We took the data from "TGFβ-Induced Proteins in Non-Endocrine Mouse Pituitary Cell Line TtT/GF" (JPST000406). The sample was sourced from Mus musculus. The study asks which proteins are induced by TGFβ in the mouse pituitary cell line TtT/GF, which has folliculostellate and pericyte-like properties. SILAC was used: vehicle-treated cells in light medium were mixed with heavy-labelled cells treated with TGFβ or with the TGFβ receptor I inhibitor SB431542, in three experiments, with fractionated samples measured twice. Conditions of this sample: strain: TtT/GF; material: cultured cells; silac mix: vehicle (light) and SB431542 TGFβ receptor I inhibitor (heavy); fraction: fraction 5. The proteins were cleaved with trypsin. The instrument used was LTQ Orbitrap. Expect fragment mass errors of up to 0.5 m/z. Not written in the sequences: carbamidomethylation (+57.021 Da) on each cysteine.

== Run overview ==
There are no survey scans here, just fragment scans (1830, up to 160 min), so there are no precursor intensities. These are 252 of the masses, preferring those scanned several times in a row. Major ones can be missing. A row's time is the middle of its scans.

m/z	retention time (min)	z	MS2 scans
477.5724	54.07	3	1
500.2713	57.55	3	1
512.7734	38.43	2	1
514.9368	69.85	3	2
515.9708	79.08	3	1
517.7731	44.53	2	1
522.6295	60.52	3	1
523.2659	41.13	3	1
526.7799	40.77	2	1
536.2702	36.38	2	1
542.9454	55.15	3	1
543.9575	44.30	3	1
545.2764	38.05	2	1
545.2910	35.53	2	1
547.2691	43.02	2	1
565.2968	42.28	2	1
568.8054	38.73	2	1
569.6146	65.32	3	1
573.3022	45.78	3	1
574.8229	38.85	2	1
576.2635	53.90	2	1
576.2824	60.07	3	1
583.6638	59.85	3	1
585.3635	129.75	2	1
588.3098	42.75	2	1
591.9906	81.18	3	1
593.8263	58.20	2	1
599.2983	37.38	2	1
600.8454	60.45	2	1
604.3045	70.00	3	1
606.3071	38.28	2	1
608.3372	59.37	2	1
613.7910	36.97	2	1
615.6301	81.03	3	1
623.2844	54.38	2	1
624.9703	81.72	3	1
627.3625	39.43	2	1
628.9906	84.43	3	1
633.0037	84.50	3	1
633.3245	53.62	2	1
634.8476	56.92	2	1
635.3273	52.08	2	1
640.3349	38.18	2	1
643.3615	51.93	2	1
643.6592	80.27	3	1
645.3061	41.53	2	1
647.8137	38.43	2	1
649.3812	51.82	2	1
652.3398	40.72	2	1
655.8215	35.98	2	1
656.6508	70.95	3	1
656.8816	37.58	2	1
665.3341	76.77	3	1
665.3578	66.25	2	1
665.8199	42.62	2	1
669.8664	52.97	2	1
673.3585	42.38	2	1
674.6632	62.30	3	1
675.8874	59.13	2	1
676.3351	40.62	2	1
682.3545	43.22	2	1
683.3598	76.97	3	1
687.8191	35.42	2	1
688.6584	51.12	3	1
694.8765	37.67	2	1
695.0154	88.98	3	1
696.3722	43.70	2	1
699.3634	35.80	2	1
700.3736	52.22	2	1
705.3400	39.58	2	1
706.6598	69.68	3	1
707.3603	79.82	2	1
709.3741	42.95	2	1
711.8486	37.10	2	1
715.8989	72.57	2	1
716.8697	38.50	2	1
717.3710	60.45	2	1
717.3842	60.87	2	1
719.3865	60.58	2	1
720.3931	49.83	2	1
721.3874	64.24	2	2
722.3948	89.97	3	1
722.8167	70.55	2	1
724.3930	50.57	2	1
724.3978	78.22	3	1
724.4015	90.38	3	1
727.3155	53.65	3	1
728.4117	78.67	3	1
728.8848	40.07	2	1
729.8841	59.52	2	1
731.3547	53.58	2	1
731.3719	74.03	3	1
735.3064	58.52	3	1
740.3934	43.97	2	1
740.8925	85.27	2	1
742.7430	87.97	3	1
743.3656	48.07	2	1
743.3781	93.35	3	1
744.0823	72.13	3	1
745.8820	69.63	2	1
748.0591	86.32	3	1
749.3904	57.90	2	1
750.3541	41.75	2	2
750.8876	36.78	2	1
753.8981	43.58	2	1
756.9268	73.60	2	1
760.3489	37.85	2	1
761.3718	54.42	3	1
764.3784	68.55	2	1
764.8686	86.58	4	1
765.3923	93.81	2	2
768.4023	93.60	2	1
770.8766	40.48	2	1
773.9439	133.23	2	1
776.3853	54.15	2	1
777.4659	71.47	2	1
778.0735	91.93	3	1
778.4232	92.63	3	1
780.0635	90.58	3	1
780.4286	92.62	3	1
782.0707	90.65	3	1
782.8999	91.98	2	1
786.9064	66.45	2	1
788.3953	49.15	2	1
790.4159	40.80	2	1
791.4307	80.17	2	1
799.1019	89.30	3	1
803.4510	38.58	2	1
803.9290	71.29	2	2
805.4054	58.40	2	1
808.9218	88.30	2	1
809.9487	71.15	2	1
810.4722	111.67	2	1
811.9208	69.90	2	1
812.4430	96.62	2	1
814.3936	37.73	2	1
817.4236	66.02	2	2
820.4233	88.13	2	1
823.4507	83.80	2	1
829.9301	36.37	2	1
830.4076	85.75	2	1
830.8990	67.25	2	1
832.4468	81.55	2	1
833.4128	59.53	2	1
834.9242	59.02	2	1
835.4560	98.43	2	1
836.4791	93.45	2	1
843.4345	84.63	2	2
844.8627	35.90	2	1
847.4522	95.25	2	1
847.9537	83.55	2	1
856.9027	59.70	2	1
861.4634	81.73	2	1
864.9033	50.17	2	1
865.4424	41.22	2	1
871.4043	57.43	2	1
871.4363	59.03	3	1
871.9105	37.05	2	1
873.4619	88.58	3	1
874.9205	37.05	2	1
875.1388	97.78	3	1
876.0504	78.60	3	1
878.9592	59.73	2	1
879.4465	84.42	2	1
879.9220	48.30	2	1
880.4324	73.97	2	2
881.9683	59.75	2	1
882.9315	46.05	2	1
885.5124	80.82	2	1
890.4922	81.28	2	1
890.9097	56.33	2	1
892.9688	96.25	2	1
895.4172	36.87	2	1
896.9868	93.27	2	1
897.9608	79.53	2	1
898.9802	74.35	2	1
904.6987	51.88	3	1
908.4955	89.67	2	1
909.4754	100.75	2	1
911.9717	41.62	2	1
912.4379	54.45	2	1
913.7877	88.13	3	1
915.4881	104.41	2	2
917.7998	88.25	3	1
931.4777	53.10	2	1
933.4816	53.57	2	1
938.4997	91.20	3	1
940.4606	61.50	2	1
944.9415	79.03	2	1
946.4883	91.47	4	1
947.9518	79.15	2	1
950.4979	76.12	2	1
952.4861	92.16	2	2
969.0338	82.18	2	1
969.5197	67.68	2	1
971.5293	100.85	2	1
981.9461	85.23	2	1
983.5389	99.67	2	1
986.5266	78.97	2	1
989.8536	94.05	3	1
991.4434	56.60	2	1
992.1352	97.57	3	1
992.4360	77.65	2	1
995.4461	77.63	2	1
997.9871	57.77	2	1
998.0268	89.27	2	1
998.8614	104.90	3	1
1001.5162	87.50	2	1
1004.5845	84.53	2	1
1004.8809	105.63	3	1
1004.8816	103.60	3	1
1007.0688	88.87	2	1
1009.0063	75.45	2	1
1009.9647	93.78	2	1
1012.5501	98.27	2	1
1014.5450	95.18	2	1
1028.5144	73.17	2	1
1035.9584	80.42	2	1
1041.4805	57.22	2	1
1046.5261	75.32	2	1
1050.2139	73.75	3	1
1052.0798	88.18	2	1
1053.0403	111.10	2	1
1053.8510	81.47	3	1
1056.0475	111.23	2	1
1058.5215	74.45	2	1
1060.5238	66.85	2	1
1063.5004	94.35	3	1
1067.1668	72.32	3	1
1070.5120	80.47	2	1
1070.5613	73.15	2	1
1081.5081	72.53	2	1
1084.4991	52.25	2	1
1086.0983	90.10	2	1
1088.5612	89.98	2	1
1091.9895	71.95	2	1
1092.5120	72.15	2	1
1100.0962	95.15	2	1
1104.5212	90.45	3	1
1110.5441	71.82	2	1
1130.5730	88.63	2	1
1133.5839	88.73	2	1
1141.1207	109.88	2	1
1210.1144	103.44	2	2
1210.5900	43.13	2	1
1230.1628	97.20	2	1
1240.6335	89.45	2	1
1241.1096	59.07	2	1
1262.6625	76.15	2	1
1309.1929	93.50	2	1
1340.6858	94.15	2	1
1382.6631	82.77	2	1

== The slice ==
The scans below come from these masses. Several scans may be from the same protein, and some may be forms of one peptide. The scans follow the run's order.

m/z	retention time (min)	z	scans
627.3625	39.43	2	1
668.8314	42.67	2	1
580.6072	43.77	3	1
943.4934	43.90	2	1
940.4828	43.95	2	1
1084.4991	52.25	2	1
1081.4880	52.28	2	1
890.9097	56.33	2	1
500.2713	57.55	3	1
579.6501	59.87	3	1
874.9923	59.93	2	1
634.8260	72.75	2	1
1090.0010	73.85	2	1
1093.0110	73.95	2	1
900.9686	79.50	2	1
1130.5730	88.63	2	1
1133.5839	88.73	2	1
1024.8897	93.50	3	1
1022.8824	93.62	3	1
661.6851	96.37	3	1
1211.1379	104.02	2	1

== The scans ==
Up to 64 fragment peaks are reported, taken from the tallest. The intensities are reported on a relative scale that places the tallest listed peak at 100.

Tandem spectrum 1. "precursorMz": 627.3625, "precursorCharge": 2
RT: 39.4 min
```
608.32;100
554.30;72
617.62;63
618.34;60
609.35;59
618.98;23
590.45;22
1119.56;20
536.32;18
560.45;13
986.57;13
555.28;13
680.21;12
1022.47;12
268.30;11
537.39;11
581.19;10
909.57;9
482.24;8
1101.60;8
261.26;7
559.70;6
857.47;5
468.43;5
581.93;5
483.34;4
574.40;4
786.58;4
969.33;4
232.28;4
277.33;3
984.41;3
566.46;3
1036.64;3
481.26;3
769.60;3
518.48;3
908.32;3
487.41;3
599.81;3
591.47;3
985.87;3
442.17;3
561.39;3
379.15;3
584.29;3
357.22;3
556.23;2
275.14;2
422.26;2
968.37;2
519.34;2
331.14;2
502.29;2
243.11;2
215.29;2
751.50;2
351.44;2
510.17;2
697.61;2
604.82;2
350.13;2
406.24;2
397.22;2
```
Likeliest peptide: K[Label:13C(6)]PINDVLAEDK[Label:13C(6)]
Reliability: confident
Protein: Small ribosomal subunit protein mS22 (Mrps22, Q9CXW2)
Fragment ions: b2-17 at 215.29; b2 at 232.28; y2 at 268.30; y3-18 at 379.15; y3 at 397.22; b4-17 at 442.17; y4 at 468.43; y10(2+) at 560.45; b5 at 574.40; y5 at 581.19; precursor-18(2+) at 618.34; y6 at 680.21; b7 at 786.58; b8 at 857.47; y8 at 909.57; b9 at 986.57; y9 at 1022.47; y10 at 1119.56

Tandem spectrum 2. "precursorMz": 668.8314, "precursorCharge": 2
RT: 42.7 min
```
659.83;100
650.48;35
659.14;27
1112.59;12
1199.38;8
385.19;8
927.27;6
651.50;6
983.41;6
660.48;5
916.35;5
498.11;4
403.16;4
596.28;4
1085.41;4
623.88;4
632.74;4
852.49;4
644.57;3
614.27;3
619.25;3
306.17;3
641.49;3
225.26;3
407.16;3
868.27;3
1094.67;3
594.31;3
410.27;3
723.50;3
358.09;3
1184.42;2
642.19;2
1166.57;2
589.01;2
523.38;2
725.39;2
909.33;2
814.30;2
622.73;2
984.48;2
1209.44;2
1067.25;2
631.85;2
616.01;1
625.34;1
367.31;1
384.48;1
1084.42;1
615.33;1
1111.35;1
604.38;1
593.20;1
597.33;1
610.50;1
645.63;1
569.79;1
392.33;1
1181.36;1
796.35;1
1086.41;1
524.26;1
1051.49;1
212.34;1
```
Likeliest peptide: HSEMEEAIGTVK[Label:13C(6)]
Reliability: confident
Protein: Serine/threonine-protein kinase MRCK beta (Cdc42bpb, Q7TT50)
Fragment ions: b2 at 225.26; y4 at 410.27; y6 at 594.31; b5-18 at 596.28; b5-18 isotope at 597.33; b5 at 614.27; b5 isotope at 615.33; precursor-18(2+) at 659.83; y7 at 723.50; y8 at 852.49; b8 at 927.27; y9 at 983.41; b10 at 1085.41; b10 isotope at 1086.41; y10-18 at 1094.67; y10 at 1112.59; b11-18 at 1166.57; b11 at 1184.42; y11 at 1199.38

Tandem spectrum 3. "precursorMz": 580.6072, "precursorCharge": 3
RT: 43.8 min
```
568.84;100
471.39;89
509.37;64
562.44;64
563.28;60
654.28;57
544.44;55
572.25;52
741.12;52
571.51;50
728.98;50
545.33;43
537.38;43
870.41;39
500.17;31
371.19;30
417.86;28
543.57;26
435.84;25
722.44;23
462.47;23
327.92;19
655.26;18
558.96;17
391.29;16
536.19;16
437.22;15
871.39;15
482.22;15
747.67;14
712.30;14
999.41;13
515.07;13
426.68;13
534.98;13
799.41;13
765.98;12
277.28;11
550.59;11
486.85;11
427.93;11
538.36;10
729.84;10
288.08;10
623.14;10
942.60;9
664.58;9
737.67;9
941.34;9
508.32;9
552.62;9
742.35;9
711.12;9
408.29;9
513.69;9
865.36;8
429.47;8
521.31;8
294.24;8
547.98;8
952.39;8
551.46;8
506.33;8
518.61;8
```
Likeliest peptide: MK[Label:13C(6)]PDFSSAESPEMSGK[Label:13C(6)]
Reliability: confident
Protein: Dehydrogenase/reductase SDR family member 1 (Dhrs1, Q99L04)
Fragment ions: y8(2+) or b8(2+) at 435.84; y9(2+) at 471.39; b9(2+) at 500.17; y10(2+) at 515.07; y6 at 654.28; y6 isotope at 655.26; b6 at 712.30; b13(2+) at 722.44; y14(2+) at 737.67; y7 at 741.12; b14(2+) at 765.98; b7 at 799.41; y8 or b8 at 870.41; y9 at 941.34; b9 at 999.41

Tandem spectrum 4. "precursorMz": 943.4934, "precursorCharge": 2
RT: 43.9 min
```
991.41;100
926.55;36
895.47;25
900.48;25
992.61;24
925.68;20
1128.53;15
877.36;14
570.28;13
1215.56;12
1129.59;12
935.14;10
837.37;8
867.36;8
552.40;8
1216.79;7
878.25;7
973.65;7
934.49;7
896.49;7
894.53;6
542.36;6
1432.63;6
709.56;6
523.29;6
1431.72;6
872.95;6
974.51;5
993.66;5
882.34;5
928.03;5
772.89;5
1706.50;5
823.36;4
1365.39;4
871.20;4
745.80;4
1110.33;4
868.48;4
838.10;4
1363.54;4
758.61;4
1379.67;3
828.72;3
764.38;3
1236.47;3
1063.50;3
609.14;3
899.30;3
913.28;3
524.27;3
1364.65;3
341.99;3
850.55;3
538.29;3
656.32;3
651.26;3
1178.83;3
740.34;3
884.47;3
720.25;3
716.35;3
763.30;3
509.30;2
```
Likeliest peptide: VLELSESHPANGEQTIR[Label:13C(6)]
Reliability: confident
Protein: Platelet-derived growth factor receptor beta (Pdgfrb, P05622)
Fragment ions: y4 at 523.29; b5 at 542.36; y6 at 709.56; y13(2+) at 716.35; b7-18 at 740.34; b7 at 758.61; y14(2+) at 772.89; y7 at 823.36; y15(2+) at 837.37; b8-18 at 877.36; b8-18 isotope at 878.25; y8 at 894.53; b8 at 895.47; b8 isotope at 896.49; precursor-18(2+) at 934.49; y9-18 at 973.65; y9 at 991.41; b10 at 1063.50; y10 at 1128.53; y10 isotope at 1129.59; y11 at 1215.56; b13 at 1363.54; b13 isotope at 1364.65; y13 at 1431.72; y13 isotope at 1432.63

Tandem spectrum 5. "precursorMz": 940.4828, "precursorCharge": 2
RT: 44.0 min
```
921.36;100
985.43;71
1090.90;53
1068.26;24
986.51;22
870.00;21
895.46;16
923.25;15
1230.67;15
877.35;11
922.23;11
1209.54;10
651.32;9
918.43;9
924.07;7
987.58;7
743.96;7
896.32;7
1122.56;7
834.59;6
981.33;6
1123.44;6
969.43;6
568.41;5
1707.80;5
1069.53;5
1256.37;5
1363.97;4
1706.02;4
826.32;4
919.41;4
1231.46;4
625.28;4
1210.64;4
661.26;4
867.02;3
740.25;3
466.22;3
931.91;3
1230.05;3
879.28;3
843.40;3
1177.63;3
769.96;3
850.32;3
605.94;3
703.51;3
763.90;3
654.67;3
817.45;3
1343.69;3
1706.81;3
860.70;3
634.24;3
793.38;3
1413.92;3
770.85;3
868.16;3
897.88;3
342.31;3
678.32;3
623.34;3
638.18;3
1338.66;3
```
Against scan 4, the neutral mass is about 6.02 Da lighter. Shared peaks include scan 4's b8. Shifted by that mass: that scan's y6 to 703.51, y7 to 817.45, y9 to 985.43, y10 to 1122.56, y11 to 1209.54.
Likeliest peptide: VLELSESHPANGEQTIR
Reliability: confident
Protein: Platelet-derived growth factor receptor beta (Pdgfrb, P05622)
Fragment ions: b3 at 342.31; y6 at 703.51; b7-18 at 740.25; y14(2+) at 769.96; y7 at 817.45; y15(2+) at 834.59; b8-18 at 877.35; b8 at 895.46; b8 isotope at 896.32; y9 at 985.43; y9 isotope at 986.51; y10 at 1122.56; y10 isotope at 1123.44; b11 at 1177.63; y11 at 1209.54; y11 isotope at 1210.64; y12 at 1338.66

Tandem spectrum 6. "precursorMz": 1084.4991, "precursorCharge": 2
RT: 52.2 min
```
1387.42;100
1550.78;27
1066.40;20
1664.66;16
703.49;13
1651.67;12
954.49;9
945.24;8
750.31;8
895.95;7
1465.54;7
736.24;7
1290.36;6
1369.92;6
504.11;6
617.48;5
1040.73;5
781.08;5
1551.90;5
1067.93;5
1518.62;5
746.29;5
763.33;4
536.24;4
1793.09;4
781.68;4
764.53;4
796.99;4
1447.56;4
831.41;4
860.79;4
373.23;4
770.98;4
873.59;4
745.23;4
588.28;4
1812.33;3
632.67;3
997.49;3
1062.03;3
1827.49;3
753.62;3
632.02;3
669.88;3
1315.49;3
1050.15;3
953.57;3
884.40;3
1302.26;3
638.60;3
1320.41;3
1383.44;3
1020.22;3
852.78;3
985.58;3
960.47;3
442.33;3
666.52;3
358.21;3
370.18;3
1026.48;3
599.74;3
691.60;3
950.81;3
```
Likeliest peptide: FIQQTYPSGGEEQAQYCR[Label:13C(6)]
Reliability: confident
Protein: Programmed cell death 6-interacting protein (Pdcd6ip, Q9WU78)
Fragment ions: y3 at 504.11; y4 at 632.02; y5 at 703.49; b6-18 at 763.33; y6 at 831.41; y16-18(2+) at 945.24; y16(2+) at 954.49; y7 at 960.47; y11 at 1290.36; b12-17 at 1320.41; y12 at 1387.42; b13-18 at 1447.56; b13 at 1465.54; b14-18 at 1518.62; y13 at 1550.78; y13 isotope at 1551.90; y14 at 1651.67; b15 at 1664.66

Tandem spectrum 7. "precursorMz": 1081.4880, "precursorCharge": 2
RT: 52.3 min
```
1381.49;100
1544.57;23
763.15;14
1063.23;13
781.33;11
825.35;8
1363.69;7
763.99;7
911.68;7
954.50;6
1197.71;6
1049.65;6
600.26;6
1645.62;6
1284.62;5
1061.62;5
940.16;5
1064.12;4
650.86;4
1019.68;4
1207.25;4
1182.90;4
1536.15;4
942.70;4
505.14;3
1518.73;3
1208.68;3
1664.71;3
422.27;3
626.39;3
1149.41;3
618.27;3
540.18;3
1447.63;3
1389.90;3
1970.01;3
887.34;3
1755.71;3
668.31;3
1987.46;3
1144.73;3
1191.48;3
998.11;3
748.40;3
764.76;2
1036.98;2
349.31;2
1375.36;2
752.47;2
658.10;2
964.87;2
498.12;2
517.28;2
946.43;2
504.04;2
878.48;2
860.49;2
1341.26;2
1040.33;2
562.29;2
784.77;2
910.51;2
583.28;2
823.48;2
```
Relative to scan 6, the neutral mass is about 6.02 Da lighter. Recurring here: scan 6's b15. Moved by the same mass: that scan's y3 to 498.12, y4 to 626.39, y6 to 825.35, y7 to 954.50, y11 to 1284.62.
Likeliest peptide: FIQQTYPSGGEEQAQYCR
Reliability: confident
Protein: Programmed cell death 6-interacting protein (Pdcd6ip, Q9WU78)
Fragment ions: y3 at 498.12; b4 at 517.28; b5-18 at 600.26; b5 at 618.27; y4 at 626.39; b6-18 at 763.15; b6-18 isotope at 763.99; b6 at 781.33; y14(2+) at 823.48; y6 at 825.35; b7-18 at 860.49; b7 at 878.48; y15(2+) at 887.34; y7 at 954.50; b10-18 at 1061.62; b11-17 at 1191.48; b11 at 1208.68; y11 at 1284.62; y12-18 at 1363.69; y12 at 1381.49; b13-18 at 1447.63; b14-18 at 1518.73; y13 at 1544.57; y14 at 1645.62; b15 at 1664.71; y15-18 at 1755.71

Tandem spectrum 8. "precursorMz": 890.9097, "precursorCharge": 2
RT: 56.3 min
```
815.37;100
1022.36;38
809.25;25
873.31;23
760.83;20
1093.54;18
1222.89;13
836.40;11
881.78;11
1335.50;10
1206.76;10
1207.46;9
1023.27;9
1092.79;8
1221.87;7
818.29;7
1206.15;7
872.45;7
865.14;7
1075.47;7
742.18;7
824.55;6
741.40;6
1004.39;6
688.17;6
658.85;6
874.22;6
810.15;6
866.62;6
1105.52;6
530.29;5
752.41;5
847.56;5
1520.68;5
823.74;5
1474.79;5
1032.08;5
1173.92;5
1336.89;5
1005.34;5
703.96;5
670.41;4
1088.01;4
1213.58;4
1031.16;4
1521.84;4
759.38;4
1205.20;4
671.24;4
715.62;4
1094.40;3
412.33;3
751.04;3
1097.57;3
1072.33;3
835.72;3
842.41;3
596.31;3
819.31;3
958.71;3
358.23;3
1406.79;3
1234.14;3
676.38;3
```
Likeliest peptide: RSSSEESENAEKWNK
Reliability: fairly confident
Protein: Homeobox protein goosecoid (Gsc, Q02591)
Fragment ions: b5-17 at 530.29; b6 at 676.38; y7-17 at 872.45; precursor-18(2+) at 881.78; y9 at 1105.52; b11 at 1206.76

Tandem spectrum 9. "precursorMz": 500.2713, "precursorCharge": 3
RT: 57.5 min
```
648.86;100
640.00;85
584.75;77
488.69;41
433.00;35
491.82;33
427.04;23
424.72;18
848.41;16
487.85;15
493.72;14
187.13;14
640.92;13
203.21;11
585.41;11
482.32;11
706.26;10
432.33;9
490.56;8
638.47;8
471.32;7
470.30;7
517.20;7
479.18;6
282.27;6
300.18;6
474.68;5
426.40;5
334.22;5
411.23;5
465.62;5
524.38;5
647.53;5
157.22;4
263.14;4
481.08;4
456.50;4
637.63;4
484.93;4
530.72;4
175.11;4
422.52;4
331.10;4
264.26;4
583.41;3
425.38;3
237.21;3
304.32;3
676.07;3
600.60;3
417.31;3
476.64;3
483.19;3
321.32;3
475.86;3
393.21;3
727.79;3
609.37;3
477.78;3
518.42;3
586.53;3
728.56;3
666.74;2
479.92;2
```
Likeliest peptide: SDQWK[Label:13C(6)]PLNLEEK[Label:13C(6)]
Reliability: confident
Protein: Eukaryotic translation initiation factor 4 gamma 1 (Eif4g1, Q6NZJ6)
Fragment ions: a2 at 175.11; b2 at 203.21; y2 at 282.27; b3 at 331.10; y3 at 411.23; y7(2+) at 424.72; y10(3+) at 433.00; b8(2+) at 488.69; y8(2+) at 491.82; b4 at 517.20; y4 at 524.38; y9(2+) at 584.75; y5 at 638.47; y10-18(2+) at 640.00; y10(2+) at 648.86; y11(2+) at 706.26; y7 at 848.41

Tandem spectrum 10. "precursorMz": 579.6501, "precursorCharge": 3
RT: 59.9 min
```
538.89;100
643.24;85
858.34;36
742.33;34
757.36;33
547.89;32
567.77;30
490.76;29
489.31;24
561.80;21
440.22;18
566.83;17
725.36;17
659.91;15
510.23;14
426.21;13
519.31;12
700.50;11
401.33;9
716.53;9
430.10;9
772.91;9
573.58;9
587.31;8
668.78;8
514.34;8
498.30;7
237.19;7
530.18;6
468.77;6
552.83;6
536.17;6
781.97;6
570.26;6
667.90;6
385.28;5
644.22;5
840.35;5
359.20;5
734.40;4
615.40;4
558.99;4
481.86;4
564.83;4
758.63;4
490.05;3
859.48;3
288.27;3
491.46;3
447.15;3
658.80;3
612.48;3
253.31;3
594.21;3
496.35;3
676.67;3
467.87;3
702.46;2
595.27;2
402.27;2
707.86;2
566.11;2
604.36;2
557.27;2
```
Likeliest peptide: LRDEEVHTGLGELLR
Reliability: confident
Protein: Serpin H1 (Serpinh1, P19324)
Fragment ions: y2 at 288.27; b3 at 385.28; y3 at 401.33; y3 isotope at 402.27; y8(2+) at 430.10; b7(2+) at 440.22; y9-18(2+) at 489.31; b8(2+) at 490.76; y9(2+) at 498.30; b9-18(2+) at 510.23; b4 at 514.34; b9(2+) at 519.31; y4 at 530.18; y10-18(2+) at 538.89; y10(2+) at 547.89; b10-18(2+) at 566.83; precursor-18(3+) at 573.58; y5 at 587.31; y11(2+) at 612.48; b5 at 643.24; b5 isotope at 644.22; b12-18(2+) at 659.91; y6 at 700.50; b13-18(2+) at 716.53; y13(2+) at 734.40; b6 at 742.33; y7 at 757.36; b14-18(2+) at 772.91; b14(2+) at 781.97; y8 at 858.34; y8 isotope at 859.48

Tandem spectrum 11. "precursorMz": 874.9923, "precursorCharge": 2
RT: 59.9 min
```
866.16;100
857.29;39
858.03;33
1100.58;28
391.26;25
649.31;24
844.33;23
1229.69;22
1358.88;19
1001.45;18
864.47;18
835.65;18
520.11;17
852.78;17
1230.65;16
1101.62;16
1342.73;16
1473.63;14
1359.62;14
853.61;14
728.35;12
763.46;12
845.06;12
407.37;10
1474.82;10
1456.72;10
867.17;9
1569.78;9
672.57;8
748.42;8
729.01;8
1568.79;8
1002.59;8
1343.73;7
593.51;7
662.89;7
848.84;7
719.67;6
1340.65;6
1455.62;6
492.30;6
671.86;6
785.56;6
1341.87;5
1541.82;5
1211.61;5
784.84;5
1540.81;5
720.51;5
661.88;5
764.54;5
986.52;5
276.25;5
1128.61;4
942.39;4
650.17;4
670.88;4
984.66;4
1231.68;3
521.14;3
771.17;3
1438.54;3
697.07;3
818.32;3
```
Likeliest peptide: LR[Label:13C(6)]DEEVHTGLGELLR[Label:13C(6)]
Reliability: confident
Protein: Serpin H1 (Serpinh1, P19324)
Fragment ions: b3 at 391.26; y3 at 407.37; a4 at 492.30; b4 at 520.11; b4 isotope at 521.14; y5 at 593.51; b5 at 649.31; b5 isotope at 650.17; y12-18(2+) at 670.88; b13(2+) or y13-18(2+) at 728.35; b6 at 748.42; y7 at 763.46; y7 isotope at 764.54; y8 at 864.47; precursor-18(2+) at 866.16; y9-17 at 984.66; b8 at 986.52; y9 at 1001.45; y9 isotope at 1002.59; y10 at 1100.58; y10 isotope at 1101.62; a10 at 1128.61; y11-18 at 1211.61; y11 at 1229.69; y11 isotope at 1230.65; y12-18 at 1340.65; b12 at 1342.73; b12 isotope at 1343.73; y12 at 1358.88; y13-17 at 1456.72; y13 at 1473.63; y13 isotope at 1474.82; a14 at 1540.81; b14 at 1568.79; b14 isotope at 1569.78

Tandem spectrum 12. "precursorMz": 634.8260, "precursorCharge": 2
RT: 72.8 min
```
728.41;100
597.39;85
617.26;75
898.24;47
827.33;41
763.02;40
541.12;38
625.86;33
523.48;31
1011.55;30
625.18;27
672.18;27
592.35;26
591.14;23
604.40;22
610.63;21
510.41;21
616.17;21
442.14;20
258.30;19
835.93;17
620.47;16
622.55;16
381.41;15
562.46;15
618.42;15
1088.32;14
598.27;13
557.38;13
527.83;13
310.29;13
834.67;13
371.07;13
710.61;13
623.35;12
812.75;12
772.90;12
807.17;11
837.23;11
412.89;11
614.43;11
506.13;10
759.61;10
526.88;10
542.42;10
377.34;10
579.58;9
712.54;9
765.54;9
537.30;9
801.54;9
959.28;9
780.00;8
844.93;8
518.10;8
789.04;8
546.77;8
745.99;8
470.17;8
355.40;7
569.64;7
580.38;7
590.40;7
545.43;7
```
Likeliest peptide: AWIAVMSEAER[Label:13C(6)]
Reliability: confident
Protein: Protein kinase C and casein kinase substrate in neurons protein 2 (Pacsin2, Q9WVE8)
Fragment ions: b2 at 258.30; y2 at 310.29; b3 at 371.07; y3 at 381.41; b4 at 442.14; y4 at 510.41; b5 at 541.12; y10-18(2+) at 590.40; y5 at 597.39; y5 isotope at 598.27; precursor-18(2+) at 625.86; b6 at 672.18; y6 at 728.41; b7 at 759.61; y7 at 827.33; y8 at 898.24; y9 at 1011.55

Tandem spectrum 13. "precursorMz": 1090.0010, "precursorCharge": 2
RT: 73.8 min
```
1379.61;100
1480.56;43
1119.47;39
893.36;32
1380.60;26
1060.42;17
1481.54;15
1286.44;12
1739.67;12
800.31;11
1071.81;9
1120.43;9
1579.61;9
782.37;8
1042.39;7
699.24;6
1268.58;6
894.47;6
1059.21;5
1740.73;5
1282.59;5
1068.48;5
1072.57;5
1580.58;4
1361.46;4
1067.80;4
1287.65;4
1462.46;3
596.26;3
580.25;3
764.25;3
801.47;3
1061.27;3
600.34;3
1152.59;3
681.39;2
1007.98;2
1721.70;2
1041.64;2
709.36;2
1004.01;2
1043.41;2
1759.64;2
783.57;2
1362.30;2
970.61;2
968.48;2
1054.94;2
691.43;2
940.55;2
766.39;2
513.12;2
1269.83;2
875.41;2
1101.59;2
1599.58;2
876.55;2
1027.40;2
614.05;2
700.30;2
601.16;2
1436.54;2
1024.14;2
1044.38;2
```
Likeliest peptide: APASLCVTPYPEPSECSWK
Reliability: confident
Protein: Valine--tRNA ligase (Vars1, Q9Z1Q9)
Fragment ions: y4 at 580.25; b6 at 600.34; b7 at 699.24; b7 isotope at 700.30; y5 at 709.36; b8-18 at 782.37; b8 at 800.31; b8 isotope at 801.47; y7 at 893.36; y7 isotope at 894.47; b10-18 at 1042.39; b10-18 isotope at 1043.41; b10 at 1060.42; b10 isotope at 1061.27; y9 at 1119.47; y9 isotope at 1120.43; b12-18 at 1268.58; y10 at 1282.59; b12 at 1286.44; y11-18 at 1361.46; y11-18 isotope at 1362.30; y11 at 1379.61; y11 isotope at 1380.60; y12 at 1480.56; y12 isotope at 1481.54; y13 at 1579.61; y13 isotope at 1580.58; b15 at 1599.58; y14-18 at 1721.70; y14 at 1739.67; y14 isotope at 1740.73; b16 at 1759.64

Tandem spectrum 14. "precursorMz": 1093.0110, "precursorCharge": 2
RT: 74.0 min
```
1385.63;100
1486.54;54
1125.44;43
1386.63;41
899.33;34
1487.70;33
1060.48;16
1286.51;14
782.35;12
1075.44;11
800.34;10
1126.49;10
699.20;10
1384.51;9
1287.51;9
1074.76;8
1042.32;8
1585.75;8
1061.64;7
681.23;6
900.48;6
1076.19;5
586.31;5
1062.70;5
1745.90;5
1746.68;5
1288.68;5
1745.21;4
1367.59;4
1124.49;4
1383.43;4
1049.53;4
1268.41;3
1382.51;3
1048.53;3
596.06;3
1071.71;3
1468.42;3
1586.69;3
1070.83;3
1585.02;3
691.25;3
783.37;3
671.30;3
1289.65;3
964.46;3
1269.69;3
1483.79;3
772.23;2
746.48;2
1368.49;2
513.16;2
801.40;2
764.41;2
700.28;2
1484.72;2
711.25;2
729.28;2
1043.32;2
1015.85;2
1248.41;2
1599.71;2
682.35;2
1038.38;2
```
Relative to scan 13, the neutral mass is about 6.02 Da heavier. Recurring here: that scan's b7, b8, b10, b12 and b15. Moved by the same mass: scan 13's y4 to 586.31, y7 to 899.33, y9 to 1125.44, y11 to 1385.63, y12 to 1486.54.
Likeliest peptide: APASLCVTPYPEPSECSWK[Label:13C(6)]
Reliability: confident
Protein: Valine--tRNA ligase (Vars1, Q9Z1Q9)
Fragment ions: y4 at 586.31; a7 at 671.30; b7-18 at 681.23; b7-18 isotope at 682.35; b7 at 699.20; b7 isotope at 700.28; a8 at 772.23; b8-18 at 782.35; b8-18 isotope at 783.37; b8 at 800.34; b8 isotope at 801.40; y7 at 899.33; y7 isotope at 900.48; b10-18 at 1042.32; b10-18 isotope at 1043.32; b10 at 1060.48; b10 isotope at 1061.64; y9 at 1125.44; y9 isotope at 1126.49; b12-18 at 1268.41; b12 at 1286.51; b12 isotope at 1287.51; y11-18 at 1367.59; b13 at 1383.43; y11 at 1385.63; y11 isotope at 1386.63; y12 at 1486.54; y12 isotope at 1487.70; y13 at 1585.75; y13 isotope at 1586.69; b15 at 1599.71; y14 at 1745.90

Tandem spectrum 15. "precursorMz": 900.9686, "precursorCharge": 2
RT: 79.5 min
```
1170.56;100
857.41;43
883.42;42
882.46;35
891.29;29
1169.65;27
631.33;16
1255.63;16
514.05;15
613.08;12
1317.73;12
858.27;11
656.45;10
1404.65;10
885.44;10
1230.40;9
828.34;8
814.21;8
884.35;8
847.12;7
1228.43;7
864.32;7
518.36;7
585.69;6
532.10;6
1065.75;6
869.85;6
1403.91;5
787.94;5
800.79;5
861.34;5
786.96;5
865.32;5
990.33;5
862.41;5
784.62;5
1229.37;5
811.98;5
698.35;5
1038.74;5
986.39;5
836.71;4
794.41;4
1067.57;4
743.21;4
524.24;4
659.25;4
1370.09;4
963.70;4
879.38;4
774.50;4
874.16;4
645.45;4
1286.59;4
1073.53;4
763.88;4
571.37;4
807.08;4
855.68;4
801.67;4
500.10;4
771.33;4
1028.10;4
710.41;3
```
Likeliest peptide: IIAVSFPSTANEENFR[Label:13C(6)]
Reliability: confident
Protein: Tensin-1 (Tns1, E9Q0S6)
Fragment ions: y4 at 571.37; b6 at 631.33; b7-18 at 710.41; y6 at 814.21; y7 at 885.44; y8 at 986.39; y10 at 1170.56; b12 at 1230.40; y11 at 1317.73; y12 at 1404.65

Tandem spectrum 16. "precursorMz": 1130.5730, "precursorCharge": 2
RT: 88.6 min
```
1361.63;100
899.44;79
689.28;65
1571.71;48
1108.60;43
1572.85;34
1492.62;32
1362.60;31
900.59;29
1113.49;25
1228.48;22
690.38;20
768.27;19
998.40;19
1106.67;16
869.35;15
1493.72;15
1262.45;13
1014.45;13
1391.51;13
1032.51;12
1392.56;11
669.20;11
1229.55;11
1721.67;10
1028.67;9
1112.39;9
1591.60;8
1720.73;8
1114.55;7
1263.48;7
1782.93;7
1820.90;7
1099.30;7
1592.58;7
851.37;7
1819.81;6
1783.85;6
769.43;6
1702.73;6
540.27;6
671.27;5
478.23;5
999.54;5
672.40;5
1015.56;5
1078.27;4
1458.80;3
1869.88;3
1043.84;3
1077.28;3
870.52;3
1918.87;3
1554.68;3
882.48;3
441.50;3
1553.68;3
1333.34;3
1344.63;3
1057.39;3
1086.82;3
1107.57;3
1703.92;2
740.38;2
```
Likeliest peptide: GFHVVEVTYDDVPIPNSPFK
Reliability: confident
Protein: Filamin-B (Flnb, Q80X90)
Fragment ions: y4 at 478.23; b5 at 540.27; b6 at 669.20; y6-18 at 671.27; y6 at 689.28; y6 isotope at 690.38; a7 at 740.38; b7 at 768.27; b7 isotope at 769.43; b8-18 at 851.37; b8 at 869.35; b8 isotope at 870.52; y8-17 at 882.48; y8 at 899.44; y8 isotope at 900.59; y9 at 998.40; y9 isotope at 999.54; b9-18 at 1014.45; b9-18 isotope at 1015.56; y18(2+) at 1028.67; b9 at 1032.51; b19(2+) at 1057.39; y10 at 1113.49; y10 isotope at 1114.55; y11 at 1228.48; y11 isotope at 1229.55; b11 at 1262.45; b11 isotope at 1263.48; b12 at 1361.63; b12 isotope at 1362.60; y12 at 1391.51; y12 isotope at 1392.56; y13 at 1492.62; y13 isotope at 1493.72; b14-18 at 1553.68; b14 at 1571.71; b14 isotope at 1572.85; y14 at 1591.60; y14 isotope at 1592.58; y15-18 at 1702.73; y15-18 isotope at 1703.92; y15 at 1720.73; y15 isotope at 1721.67; b16 at 1782.93; b16 isotope at 1783.85; y16 at 1819.81; y16 isotope at 1820.90; b17 at 1869.88; y17 at 1918.87

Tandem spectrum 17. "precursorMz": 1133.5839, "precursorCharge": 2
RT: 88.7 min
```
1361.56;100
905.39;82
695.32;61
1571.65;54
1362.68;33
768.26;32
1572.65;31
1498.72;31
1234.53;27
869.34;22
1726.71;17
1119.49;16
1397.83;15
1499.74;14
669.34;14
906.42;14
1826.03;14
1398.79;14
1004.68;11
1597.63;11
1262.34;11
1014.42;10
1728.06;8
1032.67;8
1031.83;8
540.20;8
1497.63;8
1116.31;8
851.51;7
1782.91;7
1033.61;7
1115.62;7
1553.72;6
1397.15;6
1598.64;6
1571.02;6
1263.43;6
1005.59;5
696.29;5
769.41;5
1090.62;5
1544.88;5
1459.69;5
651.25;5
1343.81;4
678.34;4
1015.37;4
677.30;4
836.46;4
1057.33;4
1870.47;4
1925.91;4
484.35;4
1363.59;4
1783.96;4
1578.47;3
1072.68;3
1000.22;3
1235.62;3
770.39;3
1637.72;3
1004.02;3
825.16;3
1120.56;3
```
Compared with scan 16, the neutral mass is about 6.02 Da heavier. Recurring here: that scan's b5, b6, b7, b8, b11, b12, b14 and b16. Moved by the same mass: that scan's y4 to 484.35, y6 to 695.32, y8 to 905.39, y9 to 1004.68, y10 to 1119.49.
Likeliest peptide: GFHVVEVTYDDVPIPNSPFK[Label:13C(6)]
Reliability: confident
Protein: Filamin-B (Flnb, Q80X90)
Fragment ions: y4 at 484.35; b5 at 540.20; b6-18 at 651.25; b6 at 669.34; y6-18 at 677.30; y6-17 at 678.34; y6 at 695.32; y6 isotope at 696.29; b7 at 768.26; b7 isotope at 769.41; b8-18 at 851.51; b8 at 869.34; y8 at 905.39; y8 isotope at 906.42; y9 at 1004.68; y9 isotope at 1005.59; b9-18 at 1014.42; b9-18 isotope at 1015.37; y10 at 1119.49; y10 isotope at 1120.56; y11 at 1234.53; y11 isotope at 1235.62; b11 at 1262.34; b11 isotope at 1263.43; b12 at 1361.56; b12 isotope at 1362.68; y12 at 1397.83; y12 isotope at 1398.79; y13 at 1498.72; y13 isotope at 1499.74; b14-18 at 1553.72; b14 at 1571.65; b14 isotope at 1572.65; y14 at 1597.63; y14 isotope at 1598.64; y15 at 1726.71; b16 at 1782.91; b16 isotope at 1783.96; y16 at 1826.03

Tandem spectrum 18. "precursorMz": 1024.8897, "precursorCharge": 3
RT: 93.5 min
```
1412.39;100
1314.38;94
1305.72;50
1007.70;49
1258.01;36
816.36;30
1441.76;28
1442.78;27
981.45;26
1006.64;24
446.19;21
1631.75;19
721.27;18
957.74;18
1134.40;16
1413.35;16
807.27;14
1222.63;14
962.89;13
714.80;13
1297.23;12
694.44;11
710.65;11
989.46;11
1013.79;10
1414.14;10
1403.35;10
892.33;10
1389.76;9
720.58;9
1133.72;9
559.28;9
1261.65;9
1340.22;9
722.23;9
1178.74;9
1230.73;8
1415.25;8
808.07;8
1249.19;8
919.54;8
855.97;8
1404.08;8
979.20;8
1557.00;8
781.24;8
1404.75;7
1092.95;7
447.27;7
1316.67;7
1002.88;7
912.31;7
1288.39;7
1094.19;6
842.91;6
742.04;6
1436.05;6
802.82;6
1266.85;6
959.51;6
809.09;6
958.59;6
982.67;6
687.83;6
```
Likeliest peptide: HGLANLTAELLQQGANPNLQTEEALPVPK[Label:13C(6)]
Reliability: fairly confident
Protein: Rabankyrin-5 (Ankfy1, Q810B6)
Fragment ions: y4 at 446.19; y4 isotope at 447.27; y5 at 559.28; b14-18(2+) at 714.80; y13(2+) at 721.27; b16-18(2+) at 807.27; b16(2+) at 816.36; y16(2+) at 842.91; b17-18(2+) at 855.97; y9 at 989.46; b21(2+) at 1092.95; b11 at 1133.72; y11 at 1230.73; b24(2+) at 1258.01; b12 at 1261.65; b25(2+) at 1314.38; b13 at 1389.76; b27-18(2+) at 1403.35; b27(2+) at 1412.39; y13 at 1441.76; y13 isotope at 1442.78; b16 at 1631.75

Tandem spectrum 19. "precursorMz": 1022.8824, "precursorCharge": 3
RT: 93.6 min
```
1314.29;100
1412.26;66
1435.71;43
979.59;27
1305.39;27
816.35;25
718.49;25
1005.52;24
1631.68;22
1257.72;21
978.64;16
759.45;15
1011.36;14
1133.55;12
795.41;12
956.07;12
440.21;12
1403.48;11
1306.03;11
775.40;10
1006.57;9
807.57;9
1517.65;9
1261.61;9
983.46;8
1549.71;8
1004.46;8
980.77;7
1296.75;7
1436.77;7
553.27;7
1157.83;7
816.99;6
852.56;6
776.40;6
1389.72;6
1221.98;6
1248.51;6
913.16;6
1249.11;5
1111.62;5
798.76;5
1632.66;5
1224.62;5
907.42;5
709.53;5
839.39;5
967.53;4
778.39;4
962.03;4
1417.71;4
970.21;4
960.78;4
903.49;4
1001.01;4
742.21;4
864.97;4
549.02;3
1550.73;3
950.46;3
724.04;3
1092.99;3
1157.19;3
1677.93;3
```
Compared with scan 18, this peptide measures about 6.02 Da lighter. Recurring here: that scan's b12, b13, b16, b16(2+), b21(2+), b24(2+), b25(2+) and b27(2+). Shifted by that mass: scan 18's y4 to 440.21, y5 to 553.27, y9 to 983.46, y11 to 1224.62, y13 to 1435.71.
Likeliest peptide: HGLANLTAELLQQGANPNLQTEEALPVPK
Reliability: confident
Protein: Rabankyrin-5 (Ankfy1, Q810B6)
Fragment ions: y4 at 440.21; y5 at 553.27; y13(2+) at 718.49; b14(2+) at 724.04; b15(2+) at 759.45; y14(2+) at 775.40; b8 at 778.39; b16-18(2+) at 807.57; b16(2+) at 816.35; y16(2+) at 839.39; b17(2+) at 864.97; y17(2+) at 903.49; b9 at 907.42; y18(2+) at 967.53; b19(2+) at 978.64; y9 at 983.46; b21(2+) at 1092.99; y10 at 1111.62; b11 at 1133.55; y11 at 1224.62; b24-18(2+) at 1248.51; b24(2+) at 1257.72; b12 at 1261.61; b25-18(2+) at 1305.39; b25(2+) at 1314.29; b13 at 1389.72; b27-18(2+) or b27-17(2+) at 1403.48; b27(2+) at 1412.26; y13-18 at 1417.71; y13 at 1435.71; b15 at 1517.65; y14 at 1549.71; y14 isotope at 1550.73; b16 at 1631.68; b16 isotope at 1632.66; y16 at 1677.93

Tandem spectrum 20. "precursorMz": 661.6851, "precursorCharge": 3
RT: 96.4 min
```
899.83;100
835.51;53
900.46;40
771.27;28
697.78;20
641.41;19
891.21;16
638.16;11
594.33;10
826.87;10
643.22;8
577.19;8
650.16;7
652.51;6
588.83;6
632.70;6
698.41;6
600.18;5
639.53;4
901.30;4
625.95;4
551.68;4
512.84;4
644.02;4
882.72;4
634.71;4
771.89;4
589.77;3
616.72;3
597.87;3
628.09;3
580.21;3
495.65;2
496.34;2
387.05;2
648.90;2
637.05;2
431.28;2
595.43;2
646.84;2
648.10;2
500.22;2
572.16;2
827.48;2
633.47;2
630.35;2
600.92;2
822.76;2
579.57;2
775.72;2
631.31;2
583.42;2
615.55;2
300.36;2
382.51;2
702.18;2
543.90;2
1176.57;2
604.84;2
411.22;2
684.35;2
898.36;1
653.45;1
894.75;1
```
Likeliest peptide: ALEQFLQEYFDGNLK[Label:13C(6)]R[Label:13C(6)]
Reliability: confident
Protein: Protein disulfide-isomerase A3 (Pdia3, P27773)
Fragment ions: y7(2+) at 431.28; y8(2+) at 512.84; y14-18(3+) at 594.33; y15(3+) at 638.16; y10(2+) at 641.41; y11(2+) at 697.78; y12(2+) at 771.27; y13(2+) at 835.51; y14-18(2+) at 891.21; y14(2+) at 899.83

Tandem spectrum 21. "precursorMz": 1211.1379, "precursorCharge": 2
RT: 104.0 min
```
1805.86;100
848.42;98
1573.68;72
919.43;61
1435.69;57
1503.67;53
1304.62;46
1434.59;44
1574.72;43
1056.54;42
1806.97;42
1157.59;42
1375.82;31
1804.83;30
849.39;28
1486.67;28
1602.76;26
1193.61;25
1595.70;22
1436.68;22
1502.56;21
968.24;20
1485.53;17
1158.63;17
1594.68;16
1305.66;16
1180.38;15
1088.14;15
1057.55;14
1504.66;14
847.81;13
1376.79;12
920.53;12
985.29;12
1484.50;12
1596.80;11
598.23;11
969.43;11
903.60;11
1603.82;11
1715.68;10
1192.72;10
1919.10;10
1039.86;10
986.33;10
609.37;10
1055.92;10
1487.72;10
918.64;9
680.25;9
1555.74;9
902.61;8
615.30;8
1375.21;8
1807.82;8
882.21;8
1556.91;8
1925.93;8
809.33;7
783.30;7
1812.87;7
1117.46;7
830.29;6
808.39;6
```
Likeliest peptide: VFTTQELVQAFTHAPAALEADR[Label:13C(6)]
Reliability: confident
Protein: Activator of 90 kDa heat shock protein ATPase homolog 1 (Ahsa1, Q8BK64)
Fragment ions: y5 at 609.37; y6 at 680.25; y8-18 at 830.29; y8 at 848.42; y8 isotope at 849.39; y9 at 919.43; y9 isotope at 920.53; y10 at 1056.54; y10 isotope at 1057.55; y20(2+) at 1088.14; b10 at 1117.46; y11 at 1157.59; y11 isotope at 1158.63; y12 at 1304.62; y12 isotope at 1305.66; y13 at 1375.82; y13 isotope at 1376.79; y14-17 at 1486.67; y14-17 isotope at 1487.72; y14 at 1503.67; y14 isotope at 1504.66; b14-18 at 1555.74; b14-18 isotope at 1556.91; b14 at 1573.68; b14 isotope at 1574.72; y15 at 1602.76; y15 isotope at 1603.82; b17 at 1812.87; b18 at 1925.93

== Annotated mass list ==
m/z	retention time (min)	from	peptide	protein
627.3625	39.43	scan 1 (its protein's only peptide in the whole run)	K[Label:13C(6)]PINDVLAEDK[Label:13C(6)]	Mrps22 (rests on one peptide)
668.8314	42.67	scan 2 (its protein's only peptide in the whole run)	HSEMEEAIGTVK[Label:13C(6)]	Cdc42bpb (rests on one peptide)
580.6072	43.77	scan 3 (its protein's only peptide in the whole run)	MK[Label:13C(6)]PDFSSAESPEMSGK[Label:13C(6)]	Dhrs1 (rests on one peptide)
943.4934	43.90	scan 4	VLELSESHPANGEQTIR[Label:13C(6)]	Pdgfrb
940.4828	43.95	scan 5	VLELSESHPANGEQTIR	Pdgfrb
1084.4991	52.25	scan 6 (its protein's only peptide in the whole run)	FIQQTYPSGGEEQAQYCR[Label:13C(6)]	Pdcd6ip (rests on one peptide)
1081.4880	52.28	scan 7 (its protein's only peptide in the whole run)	FIQQTYPSGGEEQAQYCR	Pdcd6ip (rests on one peptide)
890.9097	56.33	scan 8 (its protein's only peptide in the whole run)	RSSSEESENAEKWNK	Gsc (rests on one peptide)
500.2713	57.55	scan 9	SDQWK[Label:13C(6)]PLNLEEK[Label:13C(6)]	Eif4g1
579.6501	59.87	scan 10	LRDEEVHTGLGELLR	Serpinh1
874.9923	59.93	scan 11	LR[Label:13C(6)]DEEVHTGLGELLR[Label:13C(6)]	Serpinh1
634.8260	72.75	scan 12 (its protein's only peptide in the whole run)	AWIAVMSEAER[Label:13C(6)]	Pacsin2 (rests on one peptide)
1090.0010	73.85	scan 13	APASLCVTPYPEPSECSWK	Vars1
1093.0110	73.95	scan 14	APASLCVTPYPEPSECSWK[Label:13C(6)]	Vars1
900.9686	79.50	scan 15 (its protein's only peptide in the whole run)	IIAVSFPSTANEENFR[Label:13C(6)]	Tns1 (rests on one peptide)
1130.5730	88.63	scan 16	GFHVVEVTYDDVPIPNSPFK	Flnb
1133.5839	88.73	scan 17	GFHVVEVTYDDVPIPNSPFK[Label:13C(6)]	Flnb
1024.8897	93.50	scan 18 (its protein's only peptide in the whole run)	HGLANLTAELLQQGANPNLQTEEALPVPK[Label:13C(6)]	Ankfy1 (rests on one peptide)
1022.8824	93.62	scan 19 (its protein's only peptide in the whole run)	HGLANLTAELLQQGANPNLQTEEALPVPK	Ankfy1 (rests on one peptide)
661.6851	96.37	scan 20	ALEQFLQEYFDGNLK[Label:13C(6)]R[Label:13C(6)]	Pdia3
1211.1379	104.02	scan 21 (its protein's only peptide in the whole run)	VFTTQELVQAFTHAPAALEADR[Label:13C(6)]	Ahsa1 (rests on one peptide)